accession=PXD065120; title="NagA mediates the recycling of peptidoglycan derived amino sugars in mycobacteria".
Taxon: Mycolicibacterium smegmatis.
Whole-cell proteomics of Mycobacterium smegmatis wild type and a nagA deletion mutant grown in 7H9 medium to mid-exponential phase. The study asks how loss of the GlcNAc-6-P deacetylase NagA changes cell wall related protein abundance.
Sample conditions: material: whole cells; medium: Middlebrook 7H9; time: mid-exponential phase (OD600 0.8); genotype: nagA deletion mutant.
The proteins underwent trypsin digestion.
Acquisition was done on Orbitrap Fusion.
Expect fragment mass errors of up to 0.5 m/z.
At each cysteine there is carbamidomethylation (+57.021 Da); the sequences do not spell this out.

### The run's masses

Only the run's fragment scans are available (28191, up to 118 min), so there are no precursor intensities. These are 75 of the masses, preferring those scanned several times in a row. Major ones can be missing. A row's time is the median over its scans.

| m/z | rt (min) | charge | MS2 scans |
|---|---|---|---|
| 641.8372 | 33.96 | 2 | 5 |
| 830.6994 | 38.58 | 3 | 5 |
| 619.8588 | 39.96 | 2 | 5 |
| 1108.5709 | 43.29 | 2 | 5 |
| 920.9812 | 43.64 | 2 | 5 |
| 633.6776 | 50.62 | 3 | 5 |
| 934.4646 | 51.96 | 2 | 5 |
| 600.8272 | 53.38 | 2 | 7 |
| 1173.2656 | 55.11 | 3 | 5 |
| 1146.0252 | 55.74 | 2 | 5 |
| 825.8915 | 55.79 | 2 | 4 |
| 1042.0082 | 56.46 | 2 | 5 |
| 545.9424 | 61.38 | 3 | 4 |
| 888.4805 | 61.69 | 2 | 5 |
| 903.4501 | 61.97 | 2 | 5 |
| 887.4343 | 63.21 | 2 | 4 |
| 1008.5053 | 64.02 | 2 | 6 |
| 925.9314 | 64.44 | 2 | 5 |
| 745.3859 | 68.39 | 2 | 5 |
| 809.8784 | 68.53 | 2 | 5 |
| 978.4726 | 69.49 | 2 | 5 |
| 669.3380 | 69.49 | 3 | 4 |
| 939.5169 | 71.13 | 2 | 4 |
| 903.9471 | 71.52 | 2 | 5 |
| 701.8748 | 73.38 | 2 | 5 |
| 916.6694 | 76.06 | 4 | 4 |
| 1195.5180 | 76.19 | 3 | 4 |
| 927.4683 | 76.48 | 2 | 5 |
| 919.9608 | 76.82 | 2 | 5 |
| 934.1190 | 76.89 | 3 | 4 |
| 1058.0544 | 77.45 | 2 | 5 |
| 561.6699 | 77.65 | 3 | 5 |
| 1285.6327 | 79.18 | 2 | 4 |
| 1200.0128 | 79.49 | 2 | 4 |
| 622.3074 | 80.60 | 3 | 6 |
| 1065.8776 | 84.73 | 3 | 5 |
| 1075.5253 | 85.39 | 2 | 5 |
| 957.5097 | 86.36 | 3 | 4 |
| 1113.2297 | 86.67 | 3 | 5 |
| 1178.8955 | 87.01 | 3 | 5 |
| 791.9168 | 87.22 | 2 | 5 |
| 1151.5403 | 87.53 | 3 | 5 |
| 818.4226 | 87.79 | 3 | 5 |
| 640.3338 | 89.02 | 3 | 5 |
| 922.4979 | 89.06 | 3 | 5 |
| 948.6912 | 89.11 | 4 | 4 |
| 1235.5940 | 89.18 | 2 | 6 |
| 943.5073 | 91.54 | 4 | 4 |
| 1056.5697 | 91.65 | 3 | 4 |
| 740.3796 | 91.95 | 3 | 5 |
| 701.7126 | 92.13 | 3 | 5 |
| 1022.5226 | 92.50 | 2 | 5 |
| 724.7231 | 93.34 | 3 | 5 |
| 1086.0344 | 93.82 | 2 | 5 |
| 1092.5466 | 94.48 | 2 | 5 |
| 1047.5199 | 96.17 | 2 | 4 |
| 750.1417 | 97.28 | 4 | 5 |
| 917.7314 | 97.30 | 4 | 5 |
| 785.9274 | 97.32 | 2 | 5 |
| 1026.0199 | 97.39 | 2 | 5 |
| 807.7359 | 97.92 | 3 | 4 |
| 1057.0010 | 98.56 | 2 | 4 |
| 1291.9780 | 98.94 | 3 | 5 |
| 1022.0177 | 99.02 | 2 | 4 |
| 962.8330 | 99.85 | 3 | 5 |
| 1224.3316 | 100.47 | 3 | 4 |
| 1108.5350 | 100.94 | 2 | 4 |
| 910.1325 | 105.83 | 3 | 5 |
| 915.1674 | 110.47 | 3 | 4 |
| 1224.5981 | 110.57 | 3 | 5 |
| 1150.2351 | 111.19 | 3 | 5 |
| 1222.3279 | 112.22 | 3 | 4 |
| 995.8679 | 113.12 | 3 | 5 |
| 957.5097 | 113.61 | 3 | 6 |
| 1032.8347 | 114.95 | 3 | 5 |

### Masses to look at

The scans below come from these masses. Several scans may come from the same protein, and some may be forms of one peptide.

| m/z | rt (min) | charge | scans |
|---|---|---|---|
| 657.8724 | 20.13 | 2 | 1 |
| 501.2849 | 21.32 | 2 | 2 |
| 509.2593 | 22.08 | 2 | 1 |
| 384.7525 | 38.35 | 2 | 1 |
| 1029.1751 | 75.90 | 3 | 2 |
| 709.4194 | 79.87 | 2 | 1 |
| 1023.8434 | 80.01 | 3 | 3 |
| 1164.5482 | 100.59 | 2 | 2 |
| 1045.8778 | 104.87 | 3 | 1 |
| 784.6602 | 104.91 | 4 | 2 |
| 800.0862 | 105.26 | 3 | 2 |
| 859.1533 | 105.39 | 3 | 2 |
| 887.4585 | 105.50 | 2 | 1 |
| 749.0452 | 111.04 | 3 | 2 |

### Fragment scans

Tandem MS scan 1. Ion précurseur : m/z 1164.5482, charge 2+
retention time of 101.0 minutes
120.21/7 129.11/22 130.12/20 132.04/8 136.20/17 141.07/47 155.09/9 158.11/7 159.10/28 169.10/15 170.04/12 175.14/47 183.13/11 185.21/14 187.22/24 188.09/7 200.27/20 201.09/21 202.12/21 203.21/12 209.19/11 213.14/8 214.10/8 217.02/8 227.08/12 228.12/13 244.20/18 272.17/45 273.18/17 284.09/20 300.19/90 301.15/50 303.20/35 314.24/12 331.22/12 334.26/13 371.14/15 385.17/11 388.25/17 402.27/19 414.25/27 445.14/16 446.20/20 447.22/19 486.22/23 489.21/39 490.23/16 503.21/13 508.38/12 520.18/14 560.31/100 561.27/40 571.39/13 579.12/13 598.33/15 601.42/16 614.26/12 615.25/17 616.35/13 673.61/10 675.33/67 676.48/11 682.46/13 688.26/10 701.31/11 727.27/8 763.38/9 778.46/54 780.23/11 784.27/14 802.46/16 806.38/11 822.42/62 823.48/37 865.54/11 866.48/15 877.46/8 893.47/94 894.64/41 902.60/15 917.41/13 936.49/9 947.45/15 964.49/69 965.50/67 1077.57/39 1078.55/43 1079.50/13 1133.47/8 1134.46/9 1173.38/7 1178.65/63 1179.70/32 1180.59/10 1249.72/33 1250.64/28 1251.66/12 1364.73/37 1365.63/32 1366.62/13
Suggested sequence: LWNSDQGYDATLAAFDASVQR (very high, 99%)
From: Aldo-keto reductase MSMEG_2408/MSMEI_2347 (MSMEG_2408, A0QV10)
Peaks accounted for:
560.31  y5
893.47  y8
300.19  b2
964.49  y9
675.33  y6
1178.65  y11
822.42  y7
175.14  y1
272.17  a2
894.64  y8 13C
561.27  y5 13C
489.21  y4
1077.57  y10
1364.73  y13
823.48  y7 13C
303.20  y2
1249.72  y12
1179.70  y11 13C
1365.63  y13 13C
159.10  immonium W
1250.64  y12 13C
414.25  b3
402.27  y3
136.20  immonium Y
490.23  y4 13C
598.33  b5-H2O
947.45  b8-NH3 or y9-NH3
784.27  b7-NH3
1079.50  b9
676.48  y6 13C
936.49  a8
1133.47  b10-NH3
727.27  b6-NH3
158.11  y1-NH3
120.21  immonium F

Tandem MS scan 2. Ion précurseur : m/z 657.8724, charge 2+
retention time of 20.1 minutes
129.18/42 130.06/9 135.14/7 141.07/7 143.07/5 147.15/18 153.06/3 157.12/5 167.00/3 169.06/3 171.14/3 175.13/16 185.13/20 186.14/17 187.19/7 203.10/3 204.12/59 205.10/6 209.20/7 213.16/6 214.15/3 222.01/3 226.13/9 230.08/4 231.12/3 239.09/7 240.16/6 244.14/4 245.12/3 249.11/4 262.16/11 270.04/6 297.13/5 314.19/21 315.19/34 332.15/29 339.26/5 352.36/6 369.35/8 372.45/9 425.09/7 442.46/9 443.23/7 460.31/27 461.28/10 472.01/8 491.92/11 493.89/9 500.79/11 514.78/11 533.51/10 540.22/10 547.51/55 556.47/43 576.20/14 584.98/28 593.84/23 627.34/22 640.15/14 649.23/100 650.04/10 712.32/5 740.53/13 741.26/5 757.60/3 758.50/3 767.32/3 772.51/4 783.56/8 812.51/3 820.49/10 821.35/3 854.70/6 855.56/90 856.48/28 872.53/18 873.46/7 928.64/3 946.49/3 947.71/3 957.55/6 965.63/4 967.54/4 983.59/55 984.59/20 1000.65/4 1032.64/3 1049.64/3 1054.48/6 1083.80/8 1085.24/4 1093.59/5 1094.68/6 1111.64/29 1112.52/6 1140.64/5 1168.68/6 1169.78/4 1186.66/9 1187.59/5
Suggested sequence: IVREELDKQGK (very high, 99%)
From: Luciferase-like domain-containing protein (MSMEG_1475, A0QSG9)
Peaks accounted for:
649.23  precursor-H2O²⁺
855.56  b7
204.12  y2
547.51  b9-H2O²⁺
983.59  b8
556.47  b9²⁺
129.18  y1-H2O
315.19  y3-NH3
332.15  y3
1111.64  b9
856.48  b7 13C
584.98  b10²⁺
460.31  y4
627.34  b5
314.19  y3-H2O or b5²⁺
984.59  b8 13C
185.13  a2
147.15  y1
740.53  b6
461.28  y4 13C
369.35  b3
213.16  b2
352.36  b3-NH3
1168.68  b10
1094.68  b9-NH3
1112.52  b9 13C
1140.64  a10
1093.59  b9-H2O
1169.78  b10 13C
965.63  b8-H2O
946.49  y8

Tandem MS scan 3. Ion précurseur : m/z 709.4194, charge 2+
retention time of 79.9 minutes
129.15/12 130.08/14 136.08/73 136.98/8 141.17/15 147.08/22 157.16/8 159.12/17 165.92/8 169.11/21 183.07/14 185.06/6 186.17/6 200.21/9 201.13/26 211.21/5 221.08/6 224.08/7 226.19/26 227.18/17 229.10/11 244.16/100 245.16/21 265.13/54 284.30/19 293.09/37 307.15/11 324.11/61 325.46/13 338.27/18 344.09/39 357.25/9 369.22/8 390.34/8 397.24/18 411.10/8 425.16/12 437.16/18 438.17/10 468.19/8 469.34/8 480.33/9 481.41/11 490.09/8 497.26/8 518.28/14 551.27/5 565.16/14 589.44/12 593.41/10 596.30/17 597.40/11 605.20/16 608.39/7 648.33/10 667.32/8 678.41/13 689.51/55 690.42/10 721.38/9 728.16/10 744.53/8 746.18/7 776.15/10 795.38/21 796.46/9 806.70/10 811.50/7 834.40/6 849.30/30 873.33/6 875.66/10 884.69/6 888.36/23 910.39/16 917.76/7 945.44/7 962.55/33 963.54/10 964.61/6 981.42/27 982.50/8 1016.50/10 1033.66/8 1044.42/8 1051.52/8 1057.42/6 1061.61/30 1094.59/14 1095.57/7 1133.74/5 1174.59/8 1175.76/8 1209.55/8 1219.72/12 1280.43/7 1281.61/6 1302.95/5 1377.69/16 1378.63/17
Suggested sequence: WHIQLGNIVIPK (very high, 99%)
From: Aldo-keto reductase MSMEG_2408/MSMEI_2347 (MSMEG_2408, A0QV10)
Peaks accounted for:
244.16  y2
324.11  b2
962.55  b8
849.30  b7
1061.61  b9
226.19  y2-H2O
147.08  y1
437.16  b3
1094.59  y10
130.08  y1-NH3
565.16  b4
678.41  b5
129.15  y1-H2O
963.54  b8 13C
357.25  y3
1174.59  b10
1033.66  a9
945.44  b8-NH3
1095.57  y10 13C
551.27  y5-H2O

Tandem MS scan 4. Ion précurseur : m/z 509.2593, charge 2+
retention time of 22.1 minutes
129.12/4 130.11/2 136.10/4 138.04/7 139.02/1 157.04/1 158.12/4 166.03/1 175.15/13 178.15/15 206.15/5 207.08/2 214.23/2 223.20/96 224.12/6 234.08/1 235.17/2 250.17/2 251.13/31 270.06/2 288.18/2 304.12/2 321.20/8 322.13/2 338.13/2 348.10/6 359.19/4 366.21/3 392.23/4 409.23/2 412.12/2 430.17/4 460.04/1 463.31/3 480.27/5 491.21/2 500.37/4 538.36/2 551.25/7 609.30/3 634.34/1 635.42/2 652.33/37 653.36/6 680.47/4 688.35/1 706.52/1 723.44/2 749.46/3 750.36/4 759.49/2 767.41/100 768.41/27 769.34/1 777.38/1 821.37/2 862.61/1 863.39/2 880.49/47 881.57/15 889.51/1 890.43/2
Suggested sequence: HIDTAAAYR (very high, 99%)
From: Aldo-keto reductase MSMEG_2408/MSMEI_2347 (MSMEG_2408, A0QV10)
Peaks accounted for:
767.41  y7
223.20  a2
880.49  y8
652.33  y6
251.13  b2
768.41  y7 13C
881.57  y8 13C
175.15  y1
321.20  y2-NH3
551.25  y5
653.36  y6 13C
348.10  b3-H2O
480.27  y4
750.36  y7-NH3
680.47  b7
500.37  precursor-H2O²⁺
136.10  immonium Y
392.23  y3-NH3
158.12  y1-NH3
366.21  b3
609.30  b6
749.46  y7-H2O
463.31  y4-NH3
409.23  y3

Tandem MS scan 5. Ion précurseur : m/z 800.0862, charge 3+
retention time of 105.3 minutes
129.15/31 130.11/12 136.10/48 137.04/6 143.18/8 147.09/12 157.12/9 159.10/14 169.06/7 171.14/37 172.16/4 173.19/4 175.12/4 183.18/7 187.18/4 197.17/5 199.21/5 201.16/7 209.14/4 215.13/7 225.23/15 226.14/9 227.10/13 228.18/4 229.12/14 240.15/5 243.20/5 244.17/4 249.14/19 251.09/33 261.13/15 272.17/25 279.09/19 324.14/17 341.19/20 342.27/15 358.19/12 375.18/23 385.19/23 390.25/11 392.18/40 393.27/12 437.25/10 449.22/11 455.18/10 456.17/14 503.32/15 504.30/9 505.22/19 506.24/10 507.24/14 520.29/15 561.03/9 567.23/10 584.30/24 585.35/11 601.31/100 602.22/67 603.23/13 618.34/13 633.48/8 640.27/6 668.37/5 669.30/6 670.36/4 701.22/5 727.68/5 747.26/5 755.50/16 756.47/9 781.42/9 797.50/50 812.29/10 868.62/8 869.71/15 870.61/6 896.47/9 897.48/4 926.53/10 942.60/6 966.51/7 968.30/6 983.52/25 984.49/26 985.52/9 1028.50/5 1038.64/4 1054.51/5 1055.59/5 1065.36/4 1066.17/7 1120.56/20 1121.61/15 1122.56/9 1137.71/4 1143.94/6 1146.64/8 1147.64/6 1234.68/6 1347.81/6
Suggested sequence: LGVDYLDLYLIHWPVPENNK (very high, 99%)
From: Aldo-keto reductase MSMEG_2408/MSMEI_2347 (MSMEG_2408, A0QV10)
Peaks accounted for:
601.31  y5
797.50  y7
136.10  immonium Y
171.14  b2
129.15  y1-H2O
983.52  y8
584.30  y5-NH3
385.19  b4
375.18  y3
1120.56  y9
755.50  y12²⁺
261.13  y2
869.71  y14²⁺
520.29  a5
1121.61  y9 13C
159.10  immonium W
358.19  y3-NH3
147.09  y1
585.35  y5-NH3 13C
812.29  y13²⁺
561.03  y9²⁺
504.30  y4
143.18  a2
966.51  y8-NH3
243.20  y2-H2O

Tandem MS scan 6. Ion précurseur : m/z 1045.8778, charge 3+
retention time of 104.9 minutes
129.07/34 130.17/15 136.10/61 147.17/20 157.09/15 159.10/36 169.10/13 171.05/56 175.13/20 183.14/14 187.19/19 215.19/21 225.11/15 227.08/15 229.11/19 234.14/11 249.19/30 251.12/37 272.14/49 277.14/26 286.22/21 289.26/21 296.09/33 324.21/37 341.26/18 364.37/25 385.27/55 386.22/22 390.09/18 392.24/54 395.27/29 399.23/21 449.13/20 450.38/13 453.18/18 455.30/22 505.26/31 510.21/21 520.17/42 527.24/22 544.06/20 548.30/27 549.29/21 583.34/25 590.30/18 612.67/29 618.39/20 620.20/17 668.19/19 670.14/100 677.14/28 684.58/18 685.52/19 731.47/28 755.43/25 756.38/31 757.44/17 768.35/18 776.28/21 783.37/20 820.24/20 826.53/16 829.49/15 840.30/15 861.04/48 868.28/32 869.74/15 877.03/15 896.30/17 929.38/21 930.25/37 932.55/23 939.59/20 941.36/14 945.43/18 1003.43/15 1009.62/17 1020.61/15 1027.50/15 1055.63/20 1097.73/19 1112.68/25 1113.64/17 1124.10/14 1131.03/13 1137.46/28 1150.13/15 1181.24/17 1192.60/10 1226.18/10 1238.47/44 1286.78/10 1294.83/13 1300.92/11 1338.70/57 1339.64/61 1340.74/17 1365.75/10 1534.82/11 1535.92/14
Against scan 5, this peptide measures about 737.37 Da heavier. Shared peaks include scan 5's b2, b4 and y1. Shifted by that mass, divided by the ion's charge: scan 5's y3 to 1112.68 (y9 here), y5 to 1338.70 (y11 here), y7 to 1534.82 (y13 here), y12²⁺ to 1124.10 (y18²⁺ here), y14²⁺ to 1238.47 (y20²⁺ here).
Suggested sequence: LGVDYLDLYLIHWPVPENNKFVDTFK (very high, 99%)
From: Aldo-keto reductase MSMEG_2408/MSMEI_2347 (MSMEG_2408, A0QV10)
Peaks accounted for:
670.14  y11²⁺
136.10  immonium Y
1338.70  y11
171.05  b2
385.27  b4
861.04  y14²⁺
1238.47  y20²⁺
159.10  immonium W
129.07  y1-H2O
756.38  y6
395.27  y3
548.30  b5
277.14  y2-NH3
1112.68  y9
510.21  y4
147.17  y1
1113.64  y9 13C
757.44  y6 13C
1124.10  y18²⁺
1294.83  y21²⁺
1534.82  y13

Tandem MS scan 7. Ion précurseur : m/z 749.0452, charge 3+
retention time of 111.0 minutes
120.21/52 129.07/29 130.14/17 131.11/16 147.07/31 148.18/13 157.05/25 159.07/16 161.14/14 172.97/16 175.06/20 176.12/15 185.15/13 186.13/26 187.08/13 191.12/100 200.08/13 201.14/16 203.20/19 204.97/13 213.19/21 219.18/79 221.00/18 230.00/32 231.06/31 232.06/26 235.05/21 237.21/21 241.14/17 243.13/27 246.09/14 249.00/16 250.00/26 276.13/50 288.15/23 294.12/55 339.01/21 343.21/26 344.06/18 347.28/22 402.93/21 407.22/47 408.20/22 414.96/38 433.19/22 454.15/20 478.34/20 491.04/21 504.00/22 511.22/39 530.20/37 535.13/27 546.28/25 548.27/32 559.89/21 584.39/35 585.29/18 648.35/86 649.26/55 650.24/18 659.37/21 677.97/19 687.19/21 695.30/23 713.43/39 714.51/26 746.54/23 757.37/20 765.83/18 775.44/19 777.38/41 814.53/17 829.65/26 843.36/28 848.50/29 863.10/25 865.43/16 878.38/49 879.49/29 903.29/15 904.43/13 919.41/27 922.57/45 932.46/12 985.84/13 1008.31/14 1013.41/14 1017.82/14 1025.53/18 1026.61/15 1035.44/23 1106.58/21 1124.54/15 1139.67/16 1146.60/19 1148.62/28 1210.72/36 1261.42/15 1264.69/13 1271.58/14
Suggested sequence: AFGVDPSTFIANFTEGLALM(ox)K (very high, 99%)
From: Luciferase-like domain-containing protein (MSMEG_1475, A0QSG9)
Peaks accounted for:
191.12  a2
648.35  y6
219.18  b2
294.12  y2
120.21  immonium F
276.13  b3
878.38  y8 or y16²⁺
407.22  y3
777.38  y7
1210.72  y11
147.07  y1
129.07  y1-H2O
1035.44  b10
1106.58  b11
478.34  y4
757.37  b8-H2O
775.44  b8
1025.53  y9
1026.61  y9 13C

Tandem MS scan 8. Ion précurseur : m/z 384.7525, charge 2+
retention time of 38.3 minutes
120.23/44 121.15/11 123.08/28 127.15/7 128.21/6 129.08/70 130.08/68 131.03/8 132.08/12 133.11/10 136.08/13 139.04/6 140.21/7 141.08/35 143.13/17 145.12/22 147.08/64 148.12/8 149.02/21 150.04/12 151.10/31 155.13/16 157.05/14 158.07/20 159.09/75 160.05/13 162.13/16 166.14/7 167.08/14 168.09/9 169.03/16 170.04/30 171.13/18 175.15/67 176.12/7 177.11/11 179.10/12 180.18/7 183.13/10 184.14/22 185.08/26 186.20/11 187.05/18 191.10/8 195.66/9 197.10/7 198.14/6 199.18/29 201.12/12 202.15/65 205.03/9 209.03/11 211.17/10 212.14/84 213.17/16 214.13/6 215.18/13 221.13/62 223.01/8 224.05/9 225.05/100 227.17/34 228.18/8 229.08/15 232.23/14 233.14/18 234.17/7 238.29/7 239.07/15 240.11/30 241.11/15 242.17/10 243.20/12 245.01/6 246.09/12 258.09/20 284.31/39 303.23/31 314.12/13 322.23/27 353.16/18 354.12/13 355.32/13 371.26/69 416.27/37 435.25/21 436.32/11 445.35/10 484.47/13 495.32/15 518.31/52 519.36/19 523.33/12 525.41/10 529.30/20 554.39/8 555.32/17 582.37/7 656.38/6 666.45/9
Suggested sequence: not identified

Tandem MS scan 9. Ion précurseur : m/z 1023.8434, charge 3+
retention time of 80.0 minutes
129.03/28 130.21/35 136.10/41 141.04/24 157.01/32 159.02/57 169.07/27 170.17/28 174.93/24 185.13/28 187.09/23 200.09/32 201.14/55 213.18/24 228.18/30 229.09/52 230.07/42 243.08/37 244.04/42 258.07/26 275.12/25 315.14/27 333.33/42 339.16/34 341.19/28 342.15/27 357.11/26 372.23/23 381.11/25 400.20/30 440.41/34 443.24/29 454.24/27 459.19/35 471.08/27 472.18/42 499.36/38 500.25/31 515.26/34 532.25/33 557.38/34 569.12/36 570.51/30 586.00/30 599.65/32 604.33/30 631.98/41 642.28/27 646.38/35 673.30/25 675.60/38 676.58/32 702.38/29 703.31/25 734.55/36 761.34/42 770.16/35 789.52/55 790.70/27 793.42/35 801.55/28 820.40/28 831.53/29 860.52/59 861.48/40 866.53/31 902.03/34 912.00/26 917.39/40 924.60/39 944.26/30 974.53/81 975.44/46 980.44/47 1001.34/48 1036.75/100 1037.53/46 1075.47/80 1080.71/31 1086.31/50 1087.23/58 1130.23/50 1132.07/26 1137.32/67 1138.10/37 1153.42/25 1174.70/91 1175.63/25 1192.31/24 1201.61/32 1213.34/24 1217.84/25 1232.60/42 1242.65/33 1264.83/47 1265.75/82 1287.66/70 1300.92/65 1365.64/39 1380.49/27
Suggested sequence: EVIEAGAQTVLLNPTGVDVAEDREQMER (high, 90%)
From: Luciferase-like domain-containing protein (MSMEG_1475, A0QSG9)
Peaks accounted for:
1036.75  y18²⁺
201.14  a2
229.09  b2
1086.31  y19²⁺
1264.83  y23²⁺
866.53  y15²⁺
443.24  a4
471.08  b4
642.28  a7
174.93  y1

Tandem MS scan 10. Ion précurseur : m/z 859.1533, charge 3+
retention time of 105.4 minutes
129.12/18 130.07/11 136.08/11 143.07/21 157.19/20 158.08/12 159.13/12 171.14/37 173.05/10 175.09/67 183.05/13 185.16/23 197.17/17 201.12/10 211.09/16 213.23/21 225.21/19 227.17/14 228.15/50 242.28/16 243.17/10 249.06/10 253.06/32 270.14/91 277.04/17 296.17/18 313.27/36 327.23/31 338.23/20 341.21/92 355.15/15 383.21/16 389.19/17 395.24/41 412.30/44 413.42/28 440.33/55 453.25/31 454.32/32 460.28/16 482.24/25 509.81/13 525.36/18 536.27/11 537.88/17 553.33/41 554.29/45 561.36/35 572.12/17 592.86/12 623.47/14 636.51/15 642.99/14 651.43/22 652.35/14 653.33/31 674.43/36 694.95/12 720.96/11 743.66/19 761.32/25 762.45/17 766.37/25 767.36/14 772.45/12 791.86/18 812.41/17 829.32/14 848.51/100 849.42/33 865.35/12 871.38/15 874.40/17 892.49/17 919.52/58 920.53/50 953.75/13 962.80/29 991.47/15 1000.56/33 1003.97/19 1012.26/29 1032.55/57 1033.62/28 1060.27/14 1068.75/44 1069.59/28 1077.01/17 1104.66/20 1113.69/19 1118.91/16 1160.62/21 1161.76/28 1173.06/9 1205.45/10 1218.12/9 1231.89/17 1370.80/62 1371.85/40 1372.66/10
Suggested sequence: LGVAVLVTSLHDPLQLASSITAVDR (very high, 99%)
From: Luciferase-like domain-containing protein (MSMEG_1475, A0QSG9)
Peaks accounted for:
848.51  y8
341.21  b4
270.14  b3
175.09  y1
1370.80  y13
919.52  y9
1032.55  y10
440.33  b5
1068.75  y20²⁺
553.33  b6
1371.85  y13 13C
171.14  b2
674.43  y6
561.36  y5
849.42  y8 13C
1012.26  y19²⁺
962.80  y18²⁺
1033.62  y10 13C
761.32  y7
1160.62  y11
143.07  a2
743.66  y14²⁺
525.36  a6
1231.89  y24²⁺
389.19  y3
242.28  a3
460.28  y4
642.99  b13-H2O²⁺
829.32  b16²⁺
953.75  b10 or y18-H2O²⁺
772.45  b15²⁺

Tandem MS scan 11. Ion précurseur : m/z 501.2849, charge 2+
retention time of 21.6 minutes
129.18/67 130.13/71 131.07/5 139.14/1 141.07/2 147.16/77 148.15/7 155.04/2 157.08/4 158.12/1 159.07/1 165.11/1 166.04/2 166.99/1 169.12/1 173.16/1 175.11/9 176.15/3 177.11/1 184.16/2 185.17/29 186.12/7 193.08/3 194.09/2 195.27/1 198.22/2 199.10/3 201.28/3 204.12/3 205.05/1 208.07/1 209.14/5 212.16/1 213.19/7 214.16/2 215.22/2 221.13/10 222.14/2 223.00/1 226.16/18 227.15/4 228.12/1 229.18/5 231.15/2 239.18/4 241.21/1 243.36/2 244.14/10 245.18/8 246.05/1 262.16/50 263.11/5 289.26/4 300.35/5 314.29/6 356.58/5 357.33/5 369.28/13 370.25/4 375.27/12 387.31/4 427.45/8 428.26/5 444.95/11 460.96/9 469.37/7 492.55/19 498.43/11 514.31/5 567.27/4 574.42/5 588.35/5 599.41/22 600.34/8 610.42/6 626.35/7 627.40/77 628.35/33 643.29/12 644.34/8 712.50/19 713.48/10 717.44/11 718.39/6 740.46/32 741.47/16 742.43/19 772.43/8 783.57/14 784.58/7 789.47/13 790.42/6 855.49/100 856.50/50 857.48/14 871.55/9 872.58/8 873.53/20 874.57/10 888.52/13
Compared with scan 2, the neutral mass is about 313.17 Da lighter. Shared peaks include scan 2's b2, b3, b5, b6, b7 and y1.
Suggested sequence: IVREELDK (very high, 99%)
From: Luciferase-like domain-containing protein (MSMEG_1475, A0QSG9)
Peaks accounted for:
855.49  b7
627.40  b5
147.16  y1
130.13  y1-NH3
129.18  y1-H2O
262.16  y2
856.50  b7 13C
628.35  b5 13C
740.46  b6
185.17  a2
599.41  a5
712.50  a6
492.55  precursor-H2O²⁺
741.47  b6 13C
888.52  y7
369.28  b3
789.47  y6
375.27  y3
444.95  y7²⁺
498.43  b4
244.14  y2-H2O
772.43  y6-NH3
213.19  b2
610.42  b5-NH3
790.42  y6 13C
357.33  y3-H2O
370.25  b3 13C

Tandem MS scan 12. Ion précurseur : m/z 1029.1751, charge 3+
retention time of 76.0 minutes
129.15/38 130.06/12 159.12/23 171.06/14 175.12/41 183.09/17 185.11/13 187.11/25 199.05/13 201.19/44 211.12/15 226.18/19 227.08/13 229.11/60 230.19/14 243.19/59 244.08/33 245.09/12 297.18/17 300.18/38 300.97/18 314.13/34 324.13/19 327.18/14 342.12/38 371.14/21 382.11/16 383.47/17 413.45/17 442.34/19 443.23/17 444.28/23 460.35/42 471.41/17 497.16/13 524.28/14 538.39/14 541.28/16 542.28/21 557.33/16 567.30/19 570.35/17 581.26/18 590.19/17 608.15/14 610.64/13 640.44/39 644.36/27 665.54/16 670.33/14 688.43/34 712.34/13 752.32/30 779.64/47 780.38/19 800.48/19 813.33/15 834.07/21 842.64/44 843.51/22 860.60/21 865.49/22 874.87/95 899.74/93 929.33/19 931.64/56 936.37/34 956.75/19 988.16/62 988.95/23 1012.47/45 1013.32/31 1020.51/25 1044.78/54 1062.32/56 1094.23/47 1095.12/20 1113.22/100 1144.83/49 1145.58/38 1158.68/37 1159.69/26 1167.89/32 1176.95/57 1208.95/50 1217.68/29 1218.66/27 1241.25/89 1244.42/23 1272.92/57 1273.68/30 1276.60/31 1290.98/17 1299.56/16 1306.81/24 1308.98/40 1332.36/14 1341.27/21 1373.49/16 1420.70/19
Compared with scan 9, this peptide measures about 16.00 Da heavier. The peaks in common include that scan's b2, b4 and y1. Moved by the same mass, divided by the ion's charge: scan 9's y15²⁺ to 874.87, y18²⁺ to 1044.78, y19²⁺ to 1094.23, y23²⁺ to 1272.92.
Suggested sequence: EVIEAGAQTVLLNPTGVDVAEDREQM(ox)ER (very high, 99%)
From: Luciferase-like domain-containing protein (MSMEG_1475, A0QSG9)
Peaks accounted for:
874.87  y15²⁺
988.16  y17²⁺
229.11  b2
1272.92  y23²⁺
931.64  y16²⁺
1044.78  y18²⁺
1208.95  y21²⁺
1144.83  y20²⁺
1094.23  y19²⁺
201.19  a2
175.12  y1
342.12  b3
314.13  a3
1244.42  y22²⁺
542.28  b5
780.38  b8-H2O
324.13  b3-H2O
226.18  y3²⁺
581.26  b6-H2O
471.41  b4
211.12  b2-H2O
524.28  b5-H2O
670.33  b7

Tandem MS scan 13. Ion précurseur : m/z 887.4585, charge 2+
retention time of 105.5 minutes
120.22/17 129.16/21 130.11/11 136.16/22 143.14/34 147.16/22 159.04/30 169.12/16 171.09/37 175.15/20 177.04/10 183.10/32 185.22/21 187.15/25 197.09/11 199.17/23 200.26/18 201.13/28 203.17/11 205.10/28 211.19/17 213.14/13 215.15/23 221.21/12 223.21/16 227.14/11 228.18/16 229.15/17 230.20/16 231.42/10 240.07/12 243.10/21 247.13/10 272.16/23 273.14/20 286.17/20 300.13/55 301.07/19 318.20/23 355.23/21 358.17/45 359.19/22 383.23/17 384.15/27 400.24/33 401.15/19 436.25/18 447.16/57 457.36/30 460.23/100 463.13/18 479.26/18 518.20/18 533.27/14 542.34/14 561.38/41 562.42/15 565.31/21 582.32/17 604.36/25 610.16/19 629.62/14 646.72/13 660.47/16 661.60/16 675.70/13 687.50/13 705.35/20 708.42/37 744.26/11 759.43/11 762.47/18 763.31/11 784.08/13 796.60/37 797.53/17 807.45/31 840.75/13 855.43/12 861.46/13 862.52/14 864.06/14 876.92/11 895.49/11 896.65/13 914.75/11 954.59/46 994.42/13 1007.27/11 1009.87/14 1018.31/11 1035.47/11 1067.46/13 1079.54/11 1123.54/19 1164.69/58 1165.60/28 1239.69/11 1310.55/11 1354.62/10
Suggested sequence: FGIEYPIFVFTPSEK (very high, 99%)
From: 2-nitropropane dioxygenase NPD (MSMEI_5753, I7G986)
Peaks accounted for:
460.23  y4
1164.69  y10
447.16  b4
300.13  b3-H2O
954.59  y8
561.38  y5
708.42  y6
807.45  y7
1165.60  y10 13C
205.10  b2
187.15  b2-H2O
318.20  b3
147.16  y1
136.16  immonium Y
129.16  y1-H2O
610.16  b5
582.32  a5
562.42  y5 13C
1067.46  y9
177.04  a2

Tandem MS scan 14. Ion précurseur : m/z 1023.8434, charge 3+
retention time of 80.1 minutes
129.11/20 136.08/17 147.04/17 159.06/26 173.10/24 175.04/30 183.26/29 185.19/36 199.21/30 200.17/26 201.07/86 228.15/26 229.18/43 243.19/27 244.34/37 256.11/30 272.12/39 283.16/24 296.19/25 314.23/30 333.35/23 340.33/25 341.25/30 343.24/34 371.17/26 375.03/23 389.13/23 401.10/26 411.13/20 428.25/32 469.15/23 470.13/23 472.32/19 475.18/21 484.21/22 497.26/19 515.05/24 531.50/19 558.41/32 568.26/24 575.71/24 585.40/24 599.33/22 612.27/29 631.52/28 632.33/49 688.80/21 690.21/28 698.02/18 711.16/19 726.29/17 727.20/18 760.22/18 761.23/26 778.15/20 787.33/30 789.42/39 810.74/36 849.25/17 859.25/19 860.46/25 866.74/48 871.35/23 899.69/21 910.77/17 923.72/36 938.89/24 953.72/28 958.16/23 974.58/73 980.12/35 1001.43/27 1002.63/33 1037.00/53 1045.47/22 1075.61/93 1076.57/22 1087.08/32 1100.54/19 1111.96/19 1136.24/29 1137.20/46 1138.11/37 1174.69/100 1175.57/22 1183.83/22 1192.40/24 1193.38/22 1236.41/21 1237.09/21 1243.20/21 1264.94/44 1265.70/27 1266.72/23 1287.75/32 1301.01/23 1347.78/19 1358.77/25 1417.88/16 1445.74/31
Same precursor as scan 9 and at about the same time. The peaks in common include that scan's b2, y1, y15²⁺, y18²⁺ and y23²⁺.
Suggested sequence: EVIEAGAQTVLLNPTGVDVAEDREQMER (high, 90%)
From: Luciferase-like domain-containing protein (MSMEG_1475, A0QSG9)
Peaks accounted for:
201.07  a2
1037.00  y18²⁺
866.74  y15²⁺
1264.94  y23²⁺
229.18  b2
923.72  y16²⁺
980.12  y17²⁺
314.23  a3
175.04  y1
599.33  b6
1236.41  y22²⁺

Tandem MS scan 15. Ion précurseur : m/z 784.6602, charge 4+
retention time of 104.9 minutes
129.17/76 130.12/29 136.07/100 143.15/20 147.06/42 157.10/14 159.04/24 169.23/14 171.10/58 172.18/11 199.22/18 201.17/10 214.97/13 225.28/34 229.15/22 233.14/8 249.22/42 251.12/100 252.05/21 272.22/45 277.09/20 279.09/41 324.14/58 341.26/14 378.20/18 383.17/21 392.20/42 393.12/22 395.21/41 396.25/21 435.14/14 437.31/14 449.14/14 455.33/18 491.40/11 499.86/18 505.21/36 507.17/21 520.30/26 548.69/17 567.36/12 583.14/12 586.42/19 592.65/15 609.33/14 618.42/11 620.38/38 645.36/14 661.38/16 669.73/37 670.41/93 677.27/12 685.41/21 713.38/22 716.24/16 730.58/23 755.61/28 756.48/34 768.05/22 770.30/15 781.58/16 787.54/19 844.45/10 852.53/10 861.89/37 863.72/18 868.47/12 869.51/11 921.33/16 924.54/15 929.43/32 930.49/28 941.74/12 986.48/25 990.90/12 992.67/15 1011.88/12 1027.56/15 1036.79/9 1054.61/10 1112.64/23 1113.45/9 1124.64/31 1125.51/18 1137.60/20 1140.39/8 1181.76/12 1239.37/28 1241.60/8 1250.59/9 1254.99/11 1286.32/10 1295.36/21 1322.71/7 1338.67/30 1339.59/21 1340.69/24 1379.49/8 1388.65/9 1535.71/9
The same neutral mass as scan 6, at another charge and at about the same time. The peaks in common include scan 6's b2, y1, y3, y6, y9, y11 and y11²⁺.
Suggested sequence: LGVDYLDLYLIHWPVPENNKFVDTFK (very high, 99%)
From: Aldo-keto reductase MSMEG_2408/MSMEI_2347 (MSMEG_2408, A0QV10)
Peaks accounted for:
136.07  immonium Y
129.17  y1-H2O
171.10  b2
147.06  y1
395.21  y3
620.38  y15³⁺
669.73  y11²⁺
756.48  y6
929.43  y15²⁺
1338.67  y11
520.30  a5
986.48  y16²⁺
159.04  immonium W
1112.64  y9
768.05  y13²⁺
1339.59  y11 13C
1137.60  a10
143.15  a2
499.86  y8²⁺
378.20  y3-NH3
661.38  b6
609.33  y5
1181.76  b20-H2O²⁺
1113.45  y9 13C
1241.60  y10

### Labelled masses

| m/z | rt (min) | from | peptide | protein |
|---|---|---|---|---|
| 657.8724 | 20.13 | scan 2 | IVREELDKQGK | Luciferase-like domain-containing protein (A0QSG9) |
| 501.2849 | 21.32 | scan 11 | IVREELDK | Luciferase-like domain-containing protein (A0QSG9) |
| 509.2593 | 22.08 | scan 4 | HIDTAAAYR | MSMEG_2408 |
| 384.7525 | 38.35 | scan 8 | unknown | - |
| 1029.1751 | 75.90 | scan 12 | EVIEAGAQTVLLNPTGVDVAEDREQM(ox)ER | Luciferase-like domain-containing protein (A0QSG9) |
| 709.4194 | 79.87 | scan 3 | WHIQLGNIVIPK | MSMEG_2408 |
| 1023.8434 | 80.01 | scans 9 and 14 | EVIEAGAQTVLLNPTGVDVAEDREQMER | Luciferase-like domain-containing protein (A0QSG9) |
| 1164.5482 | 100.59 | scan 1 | LWNSDQGYDATLAAFDASVQR | MSMEG_2408 |
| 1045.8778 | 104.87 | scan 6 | LGVDYLDLYLIHWPVPENNKFVDTFK | MSMEG_2408 |
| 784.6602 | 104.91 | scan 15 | LGVDYLDLYLIHWPVPENNKFVDTFK | MSMEG_2408 |
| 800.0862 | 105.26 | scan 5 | LGVDYLDLYLIHWPVPENNK | MSMEG_2408 |
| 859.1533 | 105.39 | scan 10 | LGVAVLVTSLHDPLQLASSITAVDR | Luciferase-like domain-containing protein (A0QSG9) |
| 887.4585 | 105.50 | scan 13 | FGIEYPIFVFTPSEK | 2-nitropropane dioxygenase NPD (I7G986) |
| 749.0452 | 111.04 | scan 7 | AFGVDPSTFIANFTEGLALM(ox)K | Luciferase-like domain-containing protein (A0QSG9) |

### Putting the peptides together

- Scans 1, 3, 4, 5, 6 and 15: 5 peptides of Aldo-keto reductase MSMEG_2408/MSMEI_2347 (MSMEG_2408, A0QV10). These scans cover residues 42-50, 75-121 and 218-229 of its 275 residues.
- Scans 2, 7, 9, 10, 11, 12 and 14: 5 peptides of Luciferase-like domain-containing protein (MSMEG_1475, A0QSG9). These scans cover residues 84-108, 129-149, 221-231 and 289-316 of its 326 residues.